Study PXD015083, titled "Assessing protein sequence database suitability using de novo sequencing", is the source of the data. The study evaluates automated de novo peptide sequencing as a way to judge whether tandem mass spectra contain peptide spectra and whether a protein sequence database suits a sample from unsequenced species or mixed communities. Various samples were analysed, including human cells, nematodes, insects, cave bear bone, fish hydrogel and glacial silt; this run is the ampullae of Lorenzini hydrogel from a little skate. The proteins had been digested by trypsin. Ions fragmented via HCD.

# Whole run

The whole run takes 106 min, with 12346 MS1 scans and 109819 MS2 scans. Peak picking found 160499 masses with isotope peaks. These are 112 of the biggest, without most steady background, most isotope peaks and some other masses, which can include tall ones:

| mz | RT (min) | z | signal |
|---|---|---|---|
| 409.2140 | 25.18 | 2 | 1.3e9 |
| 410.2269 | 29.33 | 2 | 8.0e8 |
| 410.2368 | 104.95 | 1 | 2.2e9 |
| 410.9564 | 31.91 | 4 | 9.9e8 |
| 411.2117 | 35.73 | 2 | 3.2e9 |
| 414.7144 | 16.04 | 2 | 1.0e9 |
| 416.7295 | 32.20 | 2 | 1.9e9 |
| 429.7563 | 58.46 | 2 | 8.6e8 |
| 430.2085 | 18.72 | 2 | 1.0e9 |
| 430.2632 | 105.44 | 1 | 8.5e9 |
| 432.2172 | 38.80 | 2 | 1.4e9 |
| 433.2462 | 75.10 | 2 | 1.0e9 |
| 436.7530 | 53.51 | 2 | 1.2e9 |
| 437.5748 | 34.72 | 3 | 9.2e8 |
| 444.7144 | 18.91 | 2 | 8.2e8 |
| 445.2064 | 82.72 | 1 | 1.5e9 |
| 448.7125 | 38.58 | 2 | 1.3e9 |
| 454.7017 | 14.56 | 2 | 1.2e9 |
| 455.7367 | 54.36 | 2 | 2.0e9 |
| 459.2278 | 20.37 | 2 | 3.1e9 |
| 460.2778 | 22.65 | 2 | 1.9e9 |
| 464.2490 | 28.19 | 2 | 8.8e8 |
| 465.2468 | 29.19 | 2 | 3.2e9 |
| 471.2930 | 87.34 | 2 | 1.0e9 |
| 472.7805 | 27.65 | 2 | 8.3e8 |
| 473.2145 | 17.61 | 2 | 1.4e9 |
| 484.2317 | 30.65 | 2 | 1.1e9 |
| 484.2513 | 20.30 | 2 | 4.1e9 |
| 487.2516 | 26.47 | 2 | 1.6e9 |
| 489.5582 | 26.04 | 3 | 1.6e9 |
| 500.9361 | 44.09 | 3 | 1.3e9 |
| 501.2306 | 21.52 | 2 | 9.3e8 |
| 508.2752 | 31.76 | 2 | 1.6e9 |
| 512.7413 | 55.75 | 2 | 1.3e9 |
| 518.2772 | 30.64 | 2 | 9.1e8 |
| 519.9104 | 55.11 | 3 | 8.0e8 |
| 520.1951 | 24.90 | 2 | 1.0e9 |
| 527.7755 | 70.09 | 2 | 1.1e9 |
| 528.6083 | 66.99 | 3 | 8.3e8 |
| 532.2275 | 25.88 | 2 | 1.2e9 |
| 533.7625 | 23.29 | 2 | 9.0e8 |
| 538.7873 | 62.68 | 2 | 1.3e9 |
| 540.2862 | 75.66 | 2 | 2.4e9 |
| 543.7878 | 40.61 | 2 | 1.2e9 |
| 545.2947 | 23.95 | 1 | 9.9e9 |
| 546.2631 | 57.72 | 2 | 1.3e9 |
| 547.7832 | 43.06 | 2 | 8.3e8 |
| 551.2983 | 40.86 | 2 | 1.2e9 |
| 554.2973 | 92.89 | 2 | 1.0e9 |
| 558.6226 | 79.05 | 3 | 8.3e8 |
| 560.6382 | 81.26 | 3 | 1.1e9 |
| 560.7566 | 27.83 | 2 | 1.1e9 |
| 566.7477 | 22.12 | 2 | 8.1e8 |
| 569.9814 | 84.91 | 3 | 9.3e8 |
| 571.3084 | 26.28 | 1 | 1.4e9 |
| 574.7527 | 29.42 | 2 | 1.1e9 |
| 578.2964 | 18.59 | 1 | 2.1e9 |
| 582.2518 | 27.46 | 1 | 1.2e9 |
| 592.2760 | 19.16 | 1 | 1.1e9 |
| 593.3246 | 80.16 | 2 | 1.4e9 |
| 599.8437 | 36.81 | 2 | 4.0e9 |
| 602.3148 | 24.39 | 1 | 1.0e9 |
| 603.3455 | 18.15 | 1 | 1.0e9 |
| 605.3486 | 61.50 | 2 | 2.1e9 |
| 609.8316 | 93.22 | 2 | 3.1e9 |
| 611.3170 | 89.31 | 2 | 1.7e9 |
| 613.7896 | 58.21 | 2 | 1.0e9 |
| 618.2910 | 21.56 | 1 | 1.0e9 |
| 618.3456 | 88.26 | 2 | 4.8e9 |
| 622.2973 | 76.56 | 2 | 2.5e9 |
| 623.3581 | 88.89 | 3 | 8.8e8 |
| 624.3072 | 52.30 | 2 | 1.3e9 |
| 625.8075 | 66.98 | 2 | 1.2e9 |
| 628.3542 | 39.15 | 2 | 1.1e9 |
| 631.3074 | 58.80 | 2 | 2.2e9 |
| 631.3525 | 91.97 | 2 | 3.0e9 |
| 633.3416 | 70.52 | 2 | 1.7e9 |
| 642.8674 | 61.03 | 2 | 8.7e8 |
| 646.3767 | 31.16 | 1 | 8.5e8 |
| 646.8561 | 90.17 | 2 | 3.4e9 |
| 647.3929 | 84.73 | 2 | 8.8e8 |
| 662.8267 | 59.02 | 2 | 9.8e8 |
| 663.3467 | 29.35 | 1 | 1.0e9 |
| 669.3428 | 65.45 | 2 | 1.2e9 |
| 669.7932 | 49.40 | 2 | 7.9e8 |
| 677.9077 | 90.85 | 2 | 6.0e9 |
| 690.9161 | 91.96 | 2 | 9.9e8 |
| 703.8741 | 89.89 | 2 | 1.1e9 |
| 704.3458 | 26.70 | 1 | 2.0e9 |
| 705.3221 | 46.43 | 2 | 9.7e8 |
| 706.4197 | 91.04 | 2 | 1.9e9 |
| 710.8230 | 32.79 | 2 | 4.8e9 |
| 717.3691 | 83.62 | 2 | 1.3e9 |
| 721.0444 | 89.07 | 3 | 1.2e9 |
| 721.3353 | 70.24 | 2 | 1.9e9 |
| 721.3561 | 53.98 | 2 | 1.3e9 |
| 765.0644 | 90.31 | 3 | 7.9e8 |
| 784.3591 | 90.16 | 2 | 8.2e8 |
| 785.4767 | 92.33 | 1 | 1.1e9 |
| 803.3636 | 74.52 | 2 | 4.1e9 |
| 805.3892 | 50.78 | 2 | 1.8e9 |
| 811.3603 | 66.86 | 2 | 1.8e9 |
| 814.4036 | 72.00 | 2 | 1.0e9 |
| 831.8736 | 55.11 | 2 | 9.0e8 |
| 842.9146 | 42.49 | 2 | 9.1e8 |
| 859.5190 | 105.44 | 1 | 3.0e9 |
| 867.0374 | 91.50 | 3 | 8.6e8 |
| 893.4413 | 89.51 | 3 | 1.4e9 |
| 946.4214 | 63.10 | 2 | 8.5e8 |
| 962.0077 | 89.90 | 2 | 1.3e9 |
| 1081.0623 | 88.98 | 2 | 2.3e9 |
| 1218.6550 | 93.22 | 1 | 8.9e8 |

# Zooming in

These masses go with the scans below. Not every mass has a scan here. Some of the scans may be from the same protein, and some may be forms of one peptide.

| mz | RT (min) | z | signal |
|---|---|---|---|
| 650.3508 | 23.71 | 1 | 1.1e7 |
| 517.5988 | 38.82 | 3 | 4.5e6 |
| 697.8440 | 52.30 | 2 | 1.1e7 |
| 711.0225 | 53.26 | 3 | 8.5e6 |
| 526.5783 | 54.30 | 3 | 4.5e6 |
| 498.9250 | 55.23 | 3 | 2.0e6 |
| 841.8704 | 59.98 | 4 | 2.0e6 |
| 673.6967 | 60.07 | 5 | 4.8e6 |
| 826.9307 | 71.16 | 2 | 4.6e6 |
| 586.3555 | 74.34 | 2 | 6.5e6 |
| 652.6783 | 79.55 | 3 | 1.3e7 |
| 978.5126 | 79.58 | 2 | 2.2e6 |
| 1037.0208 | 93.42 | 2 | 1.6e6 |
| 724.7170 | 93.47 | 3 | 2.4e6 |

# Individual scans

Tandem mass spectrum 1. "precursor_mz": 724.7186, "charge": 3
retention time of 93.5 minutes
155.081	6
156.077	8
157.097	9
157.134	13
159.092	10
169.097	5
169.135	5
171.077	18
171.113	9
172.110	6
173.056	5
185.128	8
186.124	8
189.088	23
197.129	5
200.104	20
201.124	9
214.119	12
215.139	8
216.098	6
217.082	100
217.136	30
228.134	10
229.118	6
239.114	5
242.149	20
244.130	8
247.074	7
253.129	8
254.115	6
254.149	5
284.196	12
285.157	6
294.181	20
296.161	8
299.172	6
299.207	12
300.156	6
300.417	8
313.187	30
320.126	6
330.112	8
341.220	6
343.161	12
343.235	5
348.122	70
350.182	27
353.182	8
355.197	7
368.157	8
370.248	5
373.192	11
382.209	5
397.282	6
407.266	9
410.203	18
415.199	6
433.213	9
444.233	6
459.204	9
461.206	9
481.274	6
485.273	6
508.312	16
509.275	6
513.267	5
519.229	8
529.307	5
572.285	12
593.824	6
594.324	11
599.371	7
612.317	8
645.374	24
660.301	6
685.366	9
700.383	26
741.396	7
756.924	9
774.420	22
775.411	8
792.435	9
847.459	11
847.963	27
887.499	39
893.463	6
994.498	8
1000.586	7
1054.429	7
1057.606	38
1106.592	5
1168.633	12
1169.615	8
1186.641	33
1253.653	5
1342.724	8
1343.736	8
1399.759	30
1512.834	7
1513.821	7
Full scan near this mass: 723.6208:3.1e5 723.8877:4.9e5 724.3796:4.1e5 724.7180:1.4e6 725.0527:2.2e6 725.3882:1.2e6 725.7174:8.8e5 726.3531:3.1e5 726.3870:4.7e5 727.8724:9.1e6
Assigned peaks: 294.181 y2 +FK, 407.266 y3 +L, 508.312 y4 +T, 645.374 y5 +H, 774.420 y6 +E, 887.499 y7 +L, 1000.586 y8 +I, 1057.606 y9 +G, 529.307 y9++, 1186.641 y10 +E, 593.824 y10++, 1342.724 y12 +GV, 1399.759 y13 +G, 700.383 y13++, 1512.834 y14 +L, 756.924 y14++, 792.435 y15++ +A, 217.082 b2 +TD, 348.122 b3 +M, 461.206 b4 +I, 660.301 b6 +QA, 1168.633 y10-H2O, 1169.615 y10-NH3, 847.459 y16-H2O++, 847.963 y16-NH3++, 330.112 b3-H2O, 189.088 a2, 320.126 a3, 433.213 a4, 157.097 internal GV, 157.134 internal AL-CO, 171.113 internal LG, 172.110 internal QA-CO, 185.128 internal AL, 197.129 internal TL-H2O, 200.104 internal QA, 201.124 internal VE-CO, 214.119 internal GGV, 215.139 internal TL, 228.134 internal LGG, 229.118 internal VE, 239.114 internal HT, 242.149 internal IQ, 247.074 internal DM, 284.196 internal GIL, 299.172 internal ALGG, 300.156 internal EGI, 313.187 internal IQA, 343.161 internal GGVE, 368.157 internal EHT, 373.192 internal MIQ, 1343.736 y12 M+1
What it could be:
* TDMIQALGGVEGILEHTLFK | 99%
Source protein: Pre-mRNA-processing-splicing factor 8 (PRPF8, Q6P2Q9, Homo sapiens)

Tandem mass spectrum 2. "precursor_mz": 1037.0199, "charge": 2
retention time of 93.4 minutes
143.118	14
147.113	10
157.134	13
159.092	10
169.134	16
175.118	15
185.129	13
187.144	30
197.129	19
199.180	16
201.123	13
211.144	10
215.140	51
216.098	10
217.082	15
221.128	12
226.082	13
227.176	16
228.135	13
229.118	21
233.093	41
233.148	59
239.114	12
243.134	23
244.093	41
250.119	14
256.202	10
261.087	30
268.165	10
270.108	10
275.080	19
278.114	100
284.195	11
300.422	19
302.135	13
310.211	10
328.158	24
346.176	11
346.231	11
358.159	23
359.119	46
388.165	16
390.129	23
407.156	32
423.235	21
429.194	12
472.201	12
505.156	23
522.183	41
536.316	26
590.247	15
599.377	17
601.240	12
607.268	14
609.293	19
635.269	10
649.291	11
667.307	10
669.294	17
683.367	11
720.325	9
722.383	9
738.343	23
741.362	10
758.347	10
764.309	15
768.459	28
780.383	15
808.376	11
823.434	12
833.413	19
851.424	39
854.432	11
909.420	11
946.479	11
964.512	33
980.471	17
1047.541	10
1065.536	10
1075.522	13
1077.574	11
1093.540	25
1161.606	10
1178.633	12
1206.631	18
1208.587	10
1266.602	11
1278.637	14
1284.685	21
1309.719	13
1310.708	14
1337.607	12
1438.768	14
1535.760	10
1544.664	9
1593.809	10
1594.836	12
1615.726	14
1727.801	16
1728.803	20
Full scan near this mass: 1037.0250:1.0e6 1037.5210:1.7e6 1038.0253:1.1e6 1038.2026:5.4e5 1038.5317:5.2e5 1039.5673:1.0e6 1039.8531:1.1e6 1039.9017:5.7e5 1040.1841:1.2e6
Assigned peaks: 233.148 y2 +TL, 346.231 y3 +L, 768.459 y7, 1309.719 y12, 1438.768 y13 +E, 278.114 b2 +YN, 407.156 b3 +E, 522.183 b4 +D, 635.269 b5 +L, 764.309 b6 +E, 1727.801 b15, 215.140 y2-H2O, 1178.633 y11-H2O, 946.479 y17-H2O++, 261.087 b2-NH3, 390.129 b3-NH3, 505.156 b4-NH3, 250.119 a2, 607.268 a5, 358.159 internal EDL, 359.119 internal NED, 423.235 internal AIHT, 429.194 internal LEDA, 472.201 internal NEDL, 1728.803 b15 M+1
What it could be:
* YNEDLELEDAIHTAILTL | 90%
Source protein: Proteasome subunit alpha type-2 (PSMA2, P25787, Homo sapiens)

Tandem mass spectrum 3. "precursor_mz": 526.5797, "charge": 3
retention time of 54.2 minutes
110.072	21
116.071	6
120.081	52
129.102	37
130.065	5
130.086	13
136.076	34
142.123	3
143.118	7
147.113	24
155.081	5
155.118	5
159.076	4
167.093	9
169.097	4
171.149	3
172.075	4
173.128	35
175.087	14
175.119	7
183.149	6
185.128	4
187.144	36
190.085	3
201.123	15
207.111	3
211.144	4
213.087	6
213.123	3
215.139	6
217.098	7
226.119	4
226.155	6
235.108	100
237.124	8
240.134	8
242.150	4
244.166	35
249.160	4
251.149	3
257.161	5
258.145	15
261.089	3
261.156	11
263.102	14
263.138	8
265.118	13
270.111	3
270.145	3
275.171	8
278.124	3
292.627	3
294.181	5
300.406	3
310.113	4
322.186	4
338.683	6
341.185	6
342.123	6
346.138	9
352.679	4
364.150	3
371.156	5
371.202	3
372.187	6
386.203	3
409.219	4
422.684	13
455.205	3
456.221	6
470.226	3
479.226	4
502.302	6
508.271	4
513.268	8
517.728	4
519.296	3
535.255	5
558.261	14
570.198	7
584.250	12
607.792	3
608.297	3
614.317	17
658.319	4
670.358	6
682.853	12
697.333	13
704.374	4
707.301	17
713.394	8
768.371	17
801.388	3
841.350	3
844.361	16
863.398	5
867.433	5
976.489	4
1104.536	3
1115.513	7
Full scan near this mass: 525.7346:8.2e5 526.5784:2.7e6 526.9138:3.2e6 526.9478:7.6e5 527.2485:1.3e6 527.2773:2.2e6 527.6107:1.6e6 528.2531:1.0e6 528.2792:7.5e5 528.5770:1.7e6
Assigned peaks: no ion series assigned
What it could be: none found

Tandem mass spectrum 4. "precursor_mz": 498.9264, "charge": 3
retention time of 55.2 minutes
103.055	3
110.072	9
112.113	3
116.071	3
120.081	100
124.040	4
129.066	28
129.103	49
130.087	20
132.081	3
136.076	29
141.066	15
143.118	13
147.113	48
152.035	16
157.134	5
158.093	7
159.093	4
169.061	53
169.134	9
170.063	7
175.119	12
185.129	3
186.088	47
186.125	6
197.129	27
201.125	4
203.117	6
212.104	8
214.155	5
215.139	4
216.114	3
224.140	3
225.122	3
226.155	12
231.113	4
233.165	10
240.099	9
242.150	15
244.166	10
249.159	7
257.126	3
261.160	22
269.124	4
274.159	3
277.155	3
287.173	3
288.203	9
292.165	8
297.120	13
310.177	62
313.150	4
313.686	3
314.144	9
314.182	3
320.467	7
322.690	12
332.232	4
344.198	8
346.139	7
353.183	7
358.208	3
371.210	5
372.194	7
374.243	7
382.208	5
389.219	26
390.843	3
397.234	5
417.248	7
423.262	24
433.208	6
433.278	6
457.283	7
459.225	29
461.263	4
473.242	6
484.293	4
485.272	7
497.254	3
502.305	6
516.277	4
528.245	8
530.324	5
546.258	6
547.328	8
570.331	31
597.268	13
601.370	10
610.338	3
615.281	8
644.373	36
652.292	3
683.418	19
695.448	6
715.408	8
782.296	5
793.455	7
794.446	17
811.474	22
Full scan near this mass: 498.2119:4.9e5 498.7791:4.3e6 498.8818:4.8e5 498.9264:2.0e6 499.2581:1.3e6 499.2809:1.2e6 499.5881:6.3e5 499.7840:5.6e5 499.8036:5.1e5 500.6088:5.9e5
Assigned peaks: no ion series assigned
What it could be: not identified

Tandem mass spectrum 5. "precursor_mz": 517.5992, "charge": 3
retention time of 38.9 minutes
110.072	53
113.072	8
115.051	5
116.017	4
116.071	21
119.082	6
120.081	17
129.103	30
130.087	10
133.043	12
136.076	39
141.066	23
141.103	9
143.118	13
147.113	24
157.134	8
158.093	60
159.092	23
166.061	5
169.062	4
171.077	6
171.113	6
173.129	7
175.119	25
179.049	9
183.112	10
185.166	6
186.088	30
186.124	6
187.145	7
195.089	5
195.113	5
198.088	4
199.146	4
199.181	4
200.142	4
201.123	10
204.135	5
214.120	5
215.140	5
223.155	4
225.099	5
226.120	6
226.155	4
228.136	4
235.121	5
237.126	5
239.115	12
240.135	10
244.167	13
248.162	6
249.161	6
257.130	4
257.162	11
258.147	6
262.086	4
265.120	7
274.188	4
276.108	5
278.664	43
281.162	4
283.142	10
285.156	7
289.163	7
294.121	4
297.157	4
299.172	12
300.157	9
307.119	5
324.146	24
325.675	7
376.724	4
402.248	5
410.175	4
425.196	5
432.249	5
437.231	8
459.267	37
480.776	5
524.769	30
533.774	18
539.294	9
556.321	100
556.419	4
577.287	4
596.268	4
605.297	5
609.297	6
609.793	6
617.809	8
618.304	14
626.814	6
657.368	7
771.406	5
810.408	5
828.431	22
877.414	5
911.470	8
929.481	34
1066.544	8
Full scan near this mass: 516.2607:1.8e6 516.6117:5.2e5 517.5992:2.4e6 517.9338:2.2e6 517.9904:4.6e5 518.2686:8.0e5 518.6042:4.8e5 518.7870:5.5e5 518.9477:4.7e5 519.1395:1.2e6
Assigned peaks: 175.119 y1 +R, 274.188 y2 +V, 402.248 y3 +Q, 459.267 y4 +G, 556.321 y5 +P, 278.664 y5++, 657.368 y6 +T, 771.406 y7 +N, 828.431 y8 +G, 929.481 y9 +T, 1066.544 y10 +H, 533.774 y10++, 626.814 y11++ +W, 186.088 b2 +NA, 299.172 b3 +L, 257.162 y2-NH3, 539.294 y5-NH3, 911.470 y9-H2O, 524.769 y10-H2O++, 617.809 y11-H2O++, 618.304 y11-NH3++, 169.062 b2-NH3, 281.162 b3-H2O, 158.093 a2, 228.136 internal QV, 239.115 internal HT, 283.142 internal PGQ, 285.156 internal GQV, 324.146 internal WH, 410.175 internal HTGN, 425.196 internal WHT, 437.231 internal LWH, 110.072 immonium H, 159.092 immonium W
What it could be:
* NALWHTGNTPGQVR | 99%
Source protein: Thrombospondin-1 (THBS1, P07996, Homo sapiens) (or a close relative)

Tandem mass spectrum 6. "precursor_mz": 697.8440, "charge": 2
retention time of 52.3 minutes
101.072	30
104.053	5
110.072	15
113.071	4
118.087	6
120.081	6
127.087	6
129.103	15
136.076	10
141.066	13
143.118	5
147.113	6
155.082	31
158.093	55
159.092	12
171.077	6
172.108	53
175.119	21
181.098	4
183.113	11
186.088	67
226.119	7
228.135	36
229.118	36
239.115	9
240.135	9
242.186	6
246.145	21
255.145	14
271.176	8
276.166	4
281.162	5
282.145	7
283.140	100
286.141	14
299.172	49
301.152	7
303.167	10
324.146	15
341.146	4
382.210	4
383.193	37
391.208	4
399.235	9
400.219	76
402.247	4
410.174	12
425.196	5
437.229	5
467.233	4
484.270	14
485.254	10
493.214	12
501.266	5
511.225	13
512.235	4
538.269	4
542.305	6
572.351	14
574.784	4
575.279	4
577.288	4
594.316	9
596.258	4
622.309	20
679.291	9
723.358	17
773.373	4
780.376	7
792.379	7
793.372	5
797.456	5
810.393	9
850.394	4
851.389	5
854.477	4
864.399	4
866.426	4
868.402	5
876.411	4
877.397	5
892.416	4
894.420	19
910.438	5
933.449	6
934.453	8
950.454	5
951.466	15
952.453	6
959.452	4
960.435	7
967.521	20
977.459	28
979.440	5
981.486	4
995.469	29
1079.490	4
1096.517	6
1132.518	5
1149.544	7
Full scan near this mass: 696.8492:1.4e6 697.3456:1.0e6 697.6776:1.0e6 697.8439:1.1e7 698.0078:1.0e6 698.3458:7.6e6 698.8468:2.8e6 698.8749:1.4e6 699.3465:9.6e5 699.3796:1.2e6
Against scan 5, this peptide measures about 156.10 Da lighter. Recurring here: scan 5's b2 and b3. Shifted by that mass: scan 5's y2 to 118.087 (y1 here), y3 to 246.145 (y2 here), y4 to 303.167 (y3 here), y5 to 400.219 (y4 here), y6 to 501.266 (y5 here).
Assigned peaks: 118.087 y1 +V, 246.145 y2 +Q, 303.167 y3 +G, 400.219 y4 +P, 501.266 y5 +T, 773.373 y8 +TGN, 910.438 y9 +H, 1096.517 y10 +W, 186.088 b2 +NA, 299.172 b3 +L, 485.254 b4 +W, 622.309 b5 +H, 723.358 b6 +T, 780.376 b7 +G, 894.420 b8 +N, 995.469 b9 +T, 1149.544 b11 +PG, 575.279 b11++, 228.135 y2-H2O, 229.118 y2-NH3, 286.141 y3-NH3, 382.210 y4-H2O, 383.193 y4-NH3, 1079.490 y10-NH3, 281.162 b3-H2O, 282.145 b3-NH3, 876.411 b8-H2O, 877.397 b8-NH3, 977.459 b9-H2O, 1132.518 b11-NH3, 158.093 a2, 271.176 a3, 594.316 a5, 866.426 a8, 127.087 internal PG-CO, 155.082 internal PG, 239.115 internal HT, 283.140 internal PGQ, 324.146 internal WH, 425.196 internal WHT, 437.229 internal LWH, 101.072 immonium Q, 110.072 immonium H, 159.092 immonium W
What it could be:
* NALWHTGNTPGQV | 99%
Source protein: Thrombospondin-1 (THBS1, P07996, Homo sapiens) (or a close relative)

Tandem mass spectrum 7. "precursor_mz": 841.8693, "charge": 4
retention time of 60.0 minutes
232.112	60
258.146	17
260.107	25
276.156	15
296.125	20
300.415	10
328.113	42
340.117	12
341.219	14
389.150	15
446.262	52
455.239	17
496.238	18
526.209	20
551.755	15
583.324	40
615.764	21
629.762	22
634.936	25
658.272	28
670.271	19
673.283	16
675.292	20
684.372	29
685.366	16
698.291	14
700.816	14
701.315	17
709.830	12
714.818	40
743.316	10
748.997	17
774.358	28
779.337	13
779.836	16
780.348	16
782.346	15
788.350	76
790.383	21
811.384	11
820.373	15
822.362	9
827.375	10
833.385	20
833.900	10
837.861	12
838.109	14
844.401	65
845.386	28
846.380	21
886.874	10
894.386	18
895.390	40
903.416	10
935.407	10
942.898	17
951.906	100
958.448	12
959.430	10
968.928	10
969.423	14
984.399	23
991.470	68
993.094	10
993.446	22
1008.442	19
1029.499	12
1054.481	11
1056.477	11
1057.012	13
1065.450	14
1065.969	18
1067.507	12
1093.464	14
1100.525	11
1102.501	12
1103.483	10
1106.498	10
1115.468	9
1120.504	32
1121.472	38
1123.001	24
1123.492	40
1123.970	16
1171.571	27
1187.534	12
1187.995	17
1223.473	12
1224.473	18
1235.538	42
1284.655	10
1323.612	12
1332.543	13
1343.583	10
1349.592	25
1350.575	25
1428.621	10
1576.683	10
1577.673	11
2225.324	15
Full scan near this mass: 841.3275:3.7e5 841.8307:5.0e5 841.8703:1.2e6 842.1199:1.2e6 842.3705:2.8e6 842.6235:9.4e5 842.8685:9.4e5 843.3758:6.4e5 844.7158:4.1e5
Assigned peaks: 276.156 y2 +EK, 446.262 y4 +GL, 583.324 y5 +H, 684.372 y6 +T, 844.401 y7 +C(cam), 991.470 y8 +F, 496.238 y8++, 1120.504 y9 +E, 1235.538 y10 +D, 1349.592 y11 +N, 675.292 y11++, 1577.673 y13 +DL, 895.390 y15++ +PD, 968.928 y16++ +F, 260.107 b2 +C(cam)V, 389.150 b3 +E, 526.209 b4 +H, 673.283 b5 +F, 984.399 b8 +SSH, 1121.472 b9 +H, 629.762 b10++ +H, 658.272 b11++ +G, 1428.621 b12 +L, 714.818 b12++, 788.350 b13++ +F, 894.386 b15++ +PD, 951.906 b16++ +D, 634.936 b16+++, 1008.442 b17++ +L, 1065.450 b18++ +N, 1123.001 b19++ +D, 748.997 b19+++, 258.146 y2-H2O, 827.375 y7-NH3, 1102.501 y9-H2O, 1103.483 y9-NH3, 551.755 y9-H2O++, 1332.543 y11-NH3, 780.348 y13-H2O++, 837.861 y14-H2O++, 886.874 y15-NH3++, 779.337 b13-H2O++, 942.898 b16-H2O++, 1056.477 b18-H2O++, 232.112 a2, 1093.464 a9, 328.113 internal PDD, 455.239 internal HGLF, 670.271 internal PDDLND, 779.836 b13-H2O++ M+1, 969.423 y16++ M+1
What it could be:
* C(cam)VEHFSSHHHGLFPDDLNDEFC(cam)THGLEK | 99%
Source protein: Haptoglobin (J7FHC4, Leucoraja erinaceus)

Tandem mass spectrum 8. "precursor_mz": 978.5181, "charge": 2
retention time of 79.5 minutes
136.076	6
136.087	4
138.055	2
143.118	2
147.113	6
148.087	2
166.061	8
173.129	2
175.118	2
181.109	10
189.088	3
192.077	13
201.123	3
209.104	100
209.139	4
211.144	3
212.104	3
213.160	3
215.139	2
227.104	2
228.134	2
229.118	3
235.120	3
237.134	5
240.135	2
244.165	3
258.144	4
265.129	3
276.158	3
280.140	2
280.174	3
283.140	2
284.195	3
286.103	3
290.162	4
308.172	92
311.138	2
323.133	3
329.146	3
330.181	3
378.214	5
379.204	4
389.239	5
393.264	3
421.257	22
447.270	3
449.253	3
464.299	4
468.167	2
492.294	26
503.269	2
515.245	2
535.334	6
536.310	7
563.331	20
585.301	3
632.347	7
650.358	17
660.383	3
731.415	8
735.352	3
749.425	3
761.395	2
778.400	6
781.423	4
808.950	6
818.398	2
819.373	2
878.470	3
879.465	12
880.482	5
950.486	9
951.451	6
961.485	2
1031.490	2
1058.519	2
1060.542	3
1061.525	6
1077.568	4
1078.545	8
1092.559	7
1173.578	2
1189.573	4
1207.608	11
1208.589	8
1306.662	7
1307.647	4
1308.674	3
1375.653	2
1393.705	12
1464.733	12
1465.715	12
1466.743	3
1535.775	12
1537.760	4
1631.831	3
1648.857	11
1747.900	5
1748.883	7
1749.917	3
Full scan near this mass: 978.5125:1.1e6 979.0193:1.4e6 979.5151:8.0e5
Assigned peaks: 147.113 y1 +K, 276.158 y2 +E, 389.239 y3 +L, 536.310 y4 +F, 778.400 y6 +QN, 879.465 y7 +T, 950.486 y8 +A, 1078.545 y9 +Q, 1207.608 y10 +E, 1393.705 y12 +SV, 1464.733 y13 +A, 1535.775 y14 +A, 1648.857 y15 +L, 1747.900 y16 +V, 209.104 b2 +AH, 308.172 b3 +V, 421.257 b4 +L, 492.294 b5 +A, 563.331 b6 +A, 650.358 b7 +S, 749.425 b8 +V, 878.470 b9 +E, 1077.568 b11 +QA, 1306.662 b13 +TQ, 258.144 y2-H2O, 761.395 y6-NH3, 1061.525 y9-NH3, 1189.573 y10-H2O, 1631.831 y15-NH3, 290.162 b3-H2O, 632.347 b7-H2O, 731.415 b8-H2O, 1060.542 b11-NH3, 181.109 a2, 280.174 a3, 393.264 a4, 464.299 a5, 535.334 a6, 201.123 internal VE-CO, 209.139 internal HV-CO, 213.160 internal VL, 229.118 internal VE, 237.134 internal HV, 284.195 internal VLA, 329.146 internal EQA
What it could be:
* AHVLAASVEQATQNFLEK | 90%
Source protein: Catenin alpha-2 (CTNNA2, P26232, Homo sapiens)

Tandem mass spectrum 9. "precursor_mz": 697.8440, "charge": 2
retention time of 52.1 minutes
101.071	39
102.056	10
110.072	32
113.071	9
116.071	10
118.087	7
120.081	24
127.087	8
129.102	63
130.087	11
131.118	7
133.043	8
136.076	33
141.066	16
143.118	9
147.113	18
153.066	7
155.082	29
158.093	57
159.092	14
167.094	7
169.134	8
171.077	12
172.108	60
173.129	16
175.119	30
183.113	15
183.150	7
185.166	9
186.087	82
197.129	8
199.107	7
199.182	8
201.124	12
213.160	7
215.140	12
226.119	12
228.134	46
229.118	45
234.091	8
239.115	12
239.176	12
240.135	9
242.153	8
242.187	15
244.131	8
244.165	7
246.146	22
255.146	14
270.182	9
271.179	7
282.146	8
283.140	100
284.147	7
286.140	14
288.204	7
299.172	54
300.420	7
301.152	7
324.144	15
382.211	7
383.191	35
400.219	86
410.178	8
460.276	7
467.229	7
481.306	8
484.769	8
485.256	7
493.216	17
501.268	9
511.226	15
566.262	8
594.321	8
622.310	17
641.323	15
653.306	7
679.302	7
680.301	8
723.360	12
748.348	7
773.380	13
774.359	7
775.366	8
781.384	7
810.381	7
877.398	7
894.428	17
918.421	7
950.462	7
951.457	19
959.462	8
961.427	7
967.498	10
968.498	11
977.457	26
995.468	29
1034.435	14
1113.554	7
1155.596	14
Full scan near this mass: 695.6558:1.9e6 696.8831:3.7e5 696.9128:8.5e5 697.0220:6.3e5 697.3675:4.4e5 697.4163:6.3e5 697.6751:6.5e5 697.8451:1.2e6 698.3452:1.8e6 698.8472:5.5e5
Same precursor as scan 6 and at about the same time. Shared peaks include scan 6's b6, b8, b9, y1, y2, y4, y5 and y8.
Assigned peaks: 118.087 y1 +V, 246.146 y2 +Q, 400.219 y4 +PG, 501.268 y5 +T, 773.380 y8 +TGN, 186.087 b2 +NA, 299.172 b3 +L, 485.256 b4 +W, 622.310 b5 +H, 723.360 b6 +T, 894.428 b8 +GN, 995.468 b9 +T, 228.134 y2-H2O, 229.118 y2-NH3, 286.140 y3-NH3, 382.211 y4-H2O, 383.191 y4-NH3, 282.146 b3-NH3, 877.398 b8-NH3, 977.457 b9-H2O, 158.093 a2, 271.179 a3, 283.140 internal PGQ, 410.178 internal HTGN, 101.071 immonium Q, 110.072 immonium H, 159.092 immonium W
What it could be:
* NALWHTGNTPGQV | 99%
Source protein: Thrombospondin-1 (THBS1, P07996, Homo sapiens) (or a close relative)

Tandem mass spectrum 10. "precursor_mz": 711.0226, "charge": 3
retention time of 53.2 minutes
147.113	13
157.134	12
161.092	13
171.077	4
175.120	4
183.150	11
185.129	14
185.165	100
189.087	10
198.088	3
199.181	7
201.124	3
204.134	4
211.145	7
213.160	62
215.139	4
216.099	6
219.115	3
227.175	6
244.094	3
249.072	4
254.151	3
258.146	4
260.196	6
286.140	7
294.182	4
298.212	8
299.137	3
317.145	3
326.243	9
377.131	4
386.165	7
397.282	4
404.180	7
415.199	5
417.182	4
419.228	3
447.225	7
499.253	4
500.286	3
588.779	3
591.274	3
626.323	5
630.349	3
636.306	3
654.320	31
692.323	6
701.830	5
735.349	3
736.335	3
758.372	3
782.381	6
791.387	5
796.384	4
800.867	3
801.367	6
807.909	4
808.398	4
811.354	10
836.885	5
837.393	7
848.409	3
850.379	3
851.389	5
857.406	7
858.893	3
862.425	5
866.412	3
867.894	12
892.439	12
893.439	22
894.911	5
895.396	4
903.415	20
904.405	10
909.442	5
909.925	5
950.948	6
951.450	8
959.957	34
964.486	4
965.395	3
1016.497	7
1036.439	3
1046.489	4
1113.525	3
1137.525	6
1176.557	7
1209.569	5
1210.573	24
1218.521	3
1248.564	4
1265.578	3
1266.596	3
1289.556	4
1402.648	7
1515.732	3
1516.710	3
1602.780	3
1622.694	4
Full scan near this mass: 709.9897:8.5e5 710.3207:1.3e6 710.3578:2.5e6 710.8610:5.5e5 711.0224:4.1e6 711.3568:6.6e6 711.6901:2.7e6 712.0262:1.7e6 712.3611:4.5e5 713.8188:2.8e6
Assigned peaks: no ion series assigned
What it could be: unidentified

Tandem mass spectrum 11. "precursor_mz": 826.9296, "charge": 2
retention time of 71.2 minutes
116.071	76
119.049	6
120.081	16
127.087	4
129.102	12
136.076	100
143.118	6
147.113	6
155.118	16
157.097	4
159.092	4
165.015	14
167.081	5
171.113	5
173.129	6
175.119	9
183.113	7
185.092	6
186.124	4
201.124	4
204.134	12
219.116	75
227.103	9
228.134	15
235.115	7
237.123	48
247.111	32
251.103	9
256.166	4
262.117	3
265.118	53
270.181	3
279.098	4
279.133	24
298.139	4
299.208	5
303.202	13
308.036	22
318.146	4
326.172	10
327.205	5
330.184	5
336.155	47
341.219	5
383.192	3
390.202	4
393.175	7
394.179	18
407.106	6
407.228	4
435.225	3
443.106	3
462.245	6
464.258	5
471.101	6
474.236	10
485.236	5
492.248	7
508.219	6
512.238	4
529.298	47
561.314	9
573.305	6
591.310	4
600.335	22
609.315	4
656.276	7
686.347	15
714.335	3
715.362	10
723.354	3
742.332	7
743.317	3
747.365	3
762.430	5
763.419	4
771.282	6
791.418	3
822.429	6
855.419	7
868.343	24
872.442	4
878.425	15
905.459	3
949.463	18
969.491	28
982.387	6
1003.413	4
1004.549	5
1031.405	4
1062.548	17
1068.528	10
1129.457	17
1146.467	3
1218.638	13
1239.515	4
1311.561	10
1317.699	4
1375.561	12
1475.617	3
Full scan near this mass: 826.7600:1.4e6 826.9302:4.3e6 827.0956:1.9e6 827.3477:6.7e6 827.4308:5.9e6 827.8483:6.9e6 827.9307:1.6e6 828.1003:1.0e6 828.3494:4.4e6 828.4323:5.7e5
Assigned peaks: 147.113 y1 +K, 204.134 y2 +G, 303.202 y3 +V, 529.298 y5 +PE, 600.335 y6 +A, 715.362 y7 +D, 878.425 y8 +Y, 949.463 y9 +A, 1062.548 y10 +L, 1218.638 y12 +GV, 1317.699 y13 +V, 265.118 b2 +TY, 336.155 b3 +A, 435.225 b4 +V, 492.248 b5 +G, 591.310 b6 +V, 129.102 y1-H2O, 186.124 y2-H2O, 247.111 b2-H2O, 318.146 b3-H2O, 474.236 b5-H2O, 573.305 b6-H2O, 237.123 a2, 407.228 a4, 143.118 internal AV-CO, 157.097 internal VG, 171.113 internal AV, 227.103 internal PE, 228.134 internal AVG, 251.103 internal YD-CO, 256.166 internal VGV, 270.181 internal GVL, 279.098 internal YD, 298.139 internal APE, 326.172 internal PEV, 327.205 internal AVGV, 341.219 internal GVLA, 383.192 internal PEVG, 136.076 immonium Y
What it could be:
* TYAVGVLAYDAPEVGK | 99%
Source protein: Haptoglobin (J7FHC4, Leucoraja erinaceus)

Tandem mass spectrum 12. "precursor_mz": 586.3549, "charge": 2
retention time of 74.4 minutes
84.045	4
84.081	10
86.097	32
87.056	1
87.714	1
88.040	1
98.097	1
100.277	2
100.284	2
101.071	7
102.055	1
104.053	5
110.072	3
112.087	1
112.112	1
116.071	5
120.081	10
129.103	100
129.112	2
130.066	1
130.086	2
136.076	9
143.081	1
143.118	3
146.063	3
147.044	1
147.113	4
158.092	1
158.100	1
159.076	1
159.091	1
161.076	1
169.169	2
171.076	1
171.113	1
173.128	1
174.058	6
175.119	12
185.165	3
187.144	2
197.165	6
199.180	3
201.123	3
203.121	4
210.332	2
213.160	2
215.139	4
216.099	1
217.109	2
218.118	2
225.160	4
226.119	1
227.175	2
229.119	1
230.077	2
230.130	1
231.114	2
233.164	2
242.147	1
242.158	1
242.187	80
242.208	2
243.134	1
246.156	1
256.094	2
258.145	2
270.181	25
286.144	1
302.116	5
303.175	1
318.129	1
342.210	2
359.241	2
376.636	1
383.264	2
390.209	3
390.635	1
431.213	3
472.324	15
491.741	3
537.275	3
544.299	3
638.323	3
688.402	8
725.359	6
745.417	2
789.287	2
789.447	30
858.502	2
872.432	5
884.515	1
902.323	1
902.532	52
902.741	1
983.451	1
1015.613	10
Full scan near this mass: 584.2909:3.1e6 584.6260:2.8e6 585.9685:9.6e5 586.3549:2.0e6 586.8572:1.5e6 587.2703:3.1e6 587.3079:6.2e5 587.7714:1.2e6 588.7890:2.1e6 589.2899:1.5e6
Assigned peaks: 175.119 y1 +R, 246.156 y2 +A, 359.241 y3 +L, 472.324 y4 +L, 688.402 y6 +TD, 789.447 y7 +T, 902.532 y8 +I, 1015.613 y9 +L, 270.181 b2 +(cam)-VL, 383.264 b3 +I, 158.092 y1-NH3, 342.210 y3-NH3, 884.515 y8-H2O, 129.103 a1, 242.187 a2, 187.144 internal IT-CO, 199.180 internal LI-CO, 201.123 internal DL-CO, 215.139 internal IT, 227.175 internal LI, 229.119 internal DL, 318.129 internal TTD, 431.213 internal ITTD, 86.097 immonium L/I, 88.040 immonium D, 112.087 immonium R-NH3, 129.112 immonium R
What it could be:
* (cam)-VLITTDLLAR | 90%
Source protein: Eukaryotic initiation factor 4A-II (EIF4A2, Q14240, Homo sapiens) (or a close relative)

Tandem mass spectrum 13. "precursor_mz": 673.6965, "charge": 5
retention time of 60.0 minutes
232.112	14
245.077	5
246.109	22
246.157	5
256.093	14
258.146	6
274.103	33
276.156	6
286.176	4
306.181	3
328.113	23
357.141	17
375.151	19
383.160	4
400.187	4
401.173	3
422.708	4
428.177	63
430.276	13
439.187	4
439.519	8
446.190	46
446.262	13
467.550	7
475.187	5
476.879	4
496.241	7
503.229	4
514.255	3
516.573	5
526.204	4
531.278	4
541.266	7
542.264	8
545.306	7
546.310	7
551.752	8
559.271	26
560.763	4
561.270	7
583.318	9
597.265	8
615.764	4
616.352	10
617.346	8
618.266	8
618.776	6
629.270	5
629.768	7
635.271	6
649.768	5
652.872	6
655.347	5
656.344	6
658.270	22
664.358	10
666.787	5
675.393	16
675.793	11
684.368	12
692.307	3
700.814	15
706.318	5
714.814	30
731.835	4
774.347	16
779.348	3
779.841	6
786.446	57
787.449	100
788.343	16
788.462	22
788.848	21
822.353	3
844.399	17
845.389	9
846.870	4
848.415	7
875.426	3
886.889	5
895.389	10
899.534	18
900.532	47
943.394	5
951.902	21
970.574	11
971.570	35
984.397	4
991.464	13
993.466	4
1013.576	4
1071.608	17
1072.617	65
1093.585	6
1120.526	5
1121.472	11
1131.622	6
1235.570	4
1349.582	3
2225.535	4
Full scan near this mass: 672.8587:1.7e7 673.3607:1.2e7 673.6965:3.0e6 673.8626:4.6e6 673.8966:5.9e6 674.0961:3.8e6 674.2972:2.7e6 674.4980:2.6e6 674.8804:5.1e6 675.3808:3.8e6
Same neutral mass as scan 7, in a different charge state and at about the same time. The peaks in common include that scan's y5, y6, y7, y8, y8++, y9, y11 and y15++.
Assigned peaks: 276.156 y2 +EK, 446.262 y4 +GL, 583.318 y5 +H, 684.368 y6 +T, 844.399 y7 +C(cam), 422.708 y7++, 991.464 y8 +F, 496.241 y8++, 1120.526 y9 +E, 560.763 y9++, 618.266 y10++ +D, 1349.582 y11 +N, 731.835 y12++ +L, 846.870 y14++ +DD, 895.389 y15++ +P, 597.265 y15+++, 526.204 b4, 984.397 b8, 1121.472 b9 +H, 629.768 b10++ +H, 658.270 b11++ +G, 439.187 b11+++, 714.814 b12++ +L, 476.879 b12+++, 788.343 b13++ +F, 951.902 b16++ +PDD, 258.146 y2-H2O, 551.752 y9-H2O++, 666.787 y11-NH3++, 886.889 y15-NH3++, 779.348 b13-H2O++, 232.112 a2, 328.113 internal PDD, 788.848 b13++ M+1
What it could be:
* C(cam)VEHFSSHHHGLFPDDLNDEFC(cam)THGLEK | 99%
Source protein: Haptoglobin (J7FHC4, Leucoraja erinaceus)

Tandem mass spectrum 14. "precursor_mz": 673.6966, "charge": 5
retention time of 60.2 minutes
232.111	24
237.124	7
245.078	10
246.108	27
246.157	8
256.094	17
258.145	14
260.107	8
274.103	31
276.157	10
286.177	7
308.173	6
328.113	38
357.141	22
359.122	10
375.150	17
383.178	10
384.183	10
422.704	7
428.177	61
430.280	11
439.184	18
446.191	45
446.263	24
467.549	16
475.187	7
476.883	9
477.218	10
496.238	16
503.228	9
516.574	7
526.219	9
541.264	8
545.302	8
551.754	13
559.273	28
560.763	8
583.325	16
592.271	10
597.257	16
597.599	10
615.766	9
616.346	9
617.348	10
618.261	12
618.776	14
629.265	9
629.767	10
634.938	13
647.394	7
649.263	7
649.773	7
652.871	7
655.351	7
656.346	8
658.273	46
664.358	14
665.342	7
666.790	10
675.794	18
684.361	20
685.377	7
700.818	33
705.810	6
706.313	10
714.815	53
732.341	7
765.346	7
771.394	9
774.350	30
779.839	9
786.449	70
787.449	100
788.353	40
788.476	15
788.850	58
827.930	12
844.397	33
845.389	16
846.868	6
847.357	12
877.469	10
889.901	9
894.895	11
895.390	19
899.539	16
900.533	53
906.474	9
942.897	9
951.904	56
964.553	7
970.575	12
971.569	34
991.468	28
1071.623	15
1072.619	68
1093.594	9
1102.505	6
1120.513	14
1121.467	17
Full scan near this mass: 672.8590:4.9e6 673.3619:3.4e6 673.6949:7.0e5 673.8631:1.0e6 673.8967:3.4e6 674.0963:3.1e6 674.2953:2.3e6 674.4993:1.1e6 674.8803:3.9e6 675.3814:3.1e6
Same precursor as scan 13 and at about the same time. Shared peaks include scan 13's y8, y8++, y9, y9++, y10++, y14++, y15++ and y15+++.
Assigned peaks: 276.157 y2 +EK, 446.263 y4 +GL, 583.325 y5 +H, 684.361 y6 +T, 844.397 y7 +C(cam), 422.704 y7++, 991.468 y8 +F, 496.238 y8++, 1120.513 y9 +E, 560.763 y9++, 618.261 y10++ +D, 846.868 y14++, 895.390 y15++ +P, 597.257 y15+++, 260.107 b2 +C(cam)V, 847.357 b7, 1121.467 b9 +HH, 629.767 b10++ +H, 658.273 b11++ +G, 439.184 b11+++, 714.815 b12++ +L, 476.883 b12+++, 788.353 b13++ +F, 951.904 b16++ +PDD, 634.938 b16+++, 258.145 y2-H2O, 1102.505 y9-H2O, 551.754 y9-H2O++, 666.790 y11-NH3++, 649.263 b11-H2O++, 705.810 b12-H2O++, 942.897 b16-H2O++, 232.111 a2, 308.173 internal HGL, 328.113 internal PDD, 359.122 internal NDE, 475.187 internal FPDD, 477.218 b12+++ M+1, 706.313 b12-H2O++ M+1, 788.850 b13++ M+1
What it could be:
* C(cam)VEHFSSHHHGLFPDDLNDEFC(cam)THGLEK | 99%
Source protein: Haptoglobin (J7FHC4, Leucoraja erinaceus)

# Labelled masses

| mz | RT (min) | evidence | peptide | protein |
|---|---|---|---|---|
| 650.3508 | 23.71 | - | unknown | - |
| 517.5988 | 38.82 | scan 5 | NALWHTGNTPGQVR | THBS1 (or a close relative) |
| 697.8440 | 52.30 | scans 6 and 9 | NALWHTGNTPGQV | THBS1 (or a close relative) |
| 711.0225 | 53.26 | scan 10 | unknown | - |
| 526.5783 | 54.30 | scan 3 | unknown | - |
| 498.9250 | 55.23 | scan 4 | unknown | - |
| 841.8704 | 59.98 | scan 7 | C(cam)VEHFSSHHHGLFPDDLNDEFC(cam)THGLEK | Haptoglobin (J7FHC4) |
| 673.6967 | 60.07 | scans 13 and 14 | C(cam)VEHFSSHHHGLFPDDLNDEFC(cam)THGLEK | Haptoglobin (J7FHC4) |
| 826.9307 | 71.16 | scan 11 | TYAVGVLAYDAPEVGK | Haptoglobin (J7FHC4) |
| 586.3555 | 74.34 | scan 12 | (cam)-VLITTDLLAR | EIF4A2 (or a close relative) |
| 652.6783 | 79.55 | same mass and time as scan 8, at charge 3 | AHVLAASVEQATQNFLEK | CTNNA2 |
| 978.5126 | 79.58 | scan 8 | AHVLAASVEQATQNFLEK | CTNNA2 |
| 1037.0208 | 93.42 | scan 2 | YNEDLELEDAIHTAILTL | PSMA2 |
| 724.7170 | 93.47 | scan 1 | TDMIQALGGVEGILEHTLFK | PRPF8 |

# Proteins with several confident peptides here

- Scans 5, 6 and 9: 2 peptides of Thrombospondin-1 (THBS1, P07996, Homo sapiens). These scans cover residues 1078-1091 of its 1170 residues. Each could also come from a close relative.
- Scans 7, 11, 13 and 14: 2 peptides of Haptoglobin (J7FHC4, Leucoraja erinaceus). These scans cover residues 332-359 and 380-395 of its 417 residues.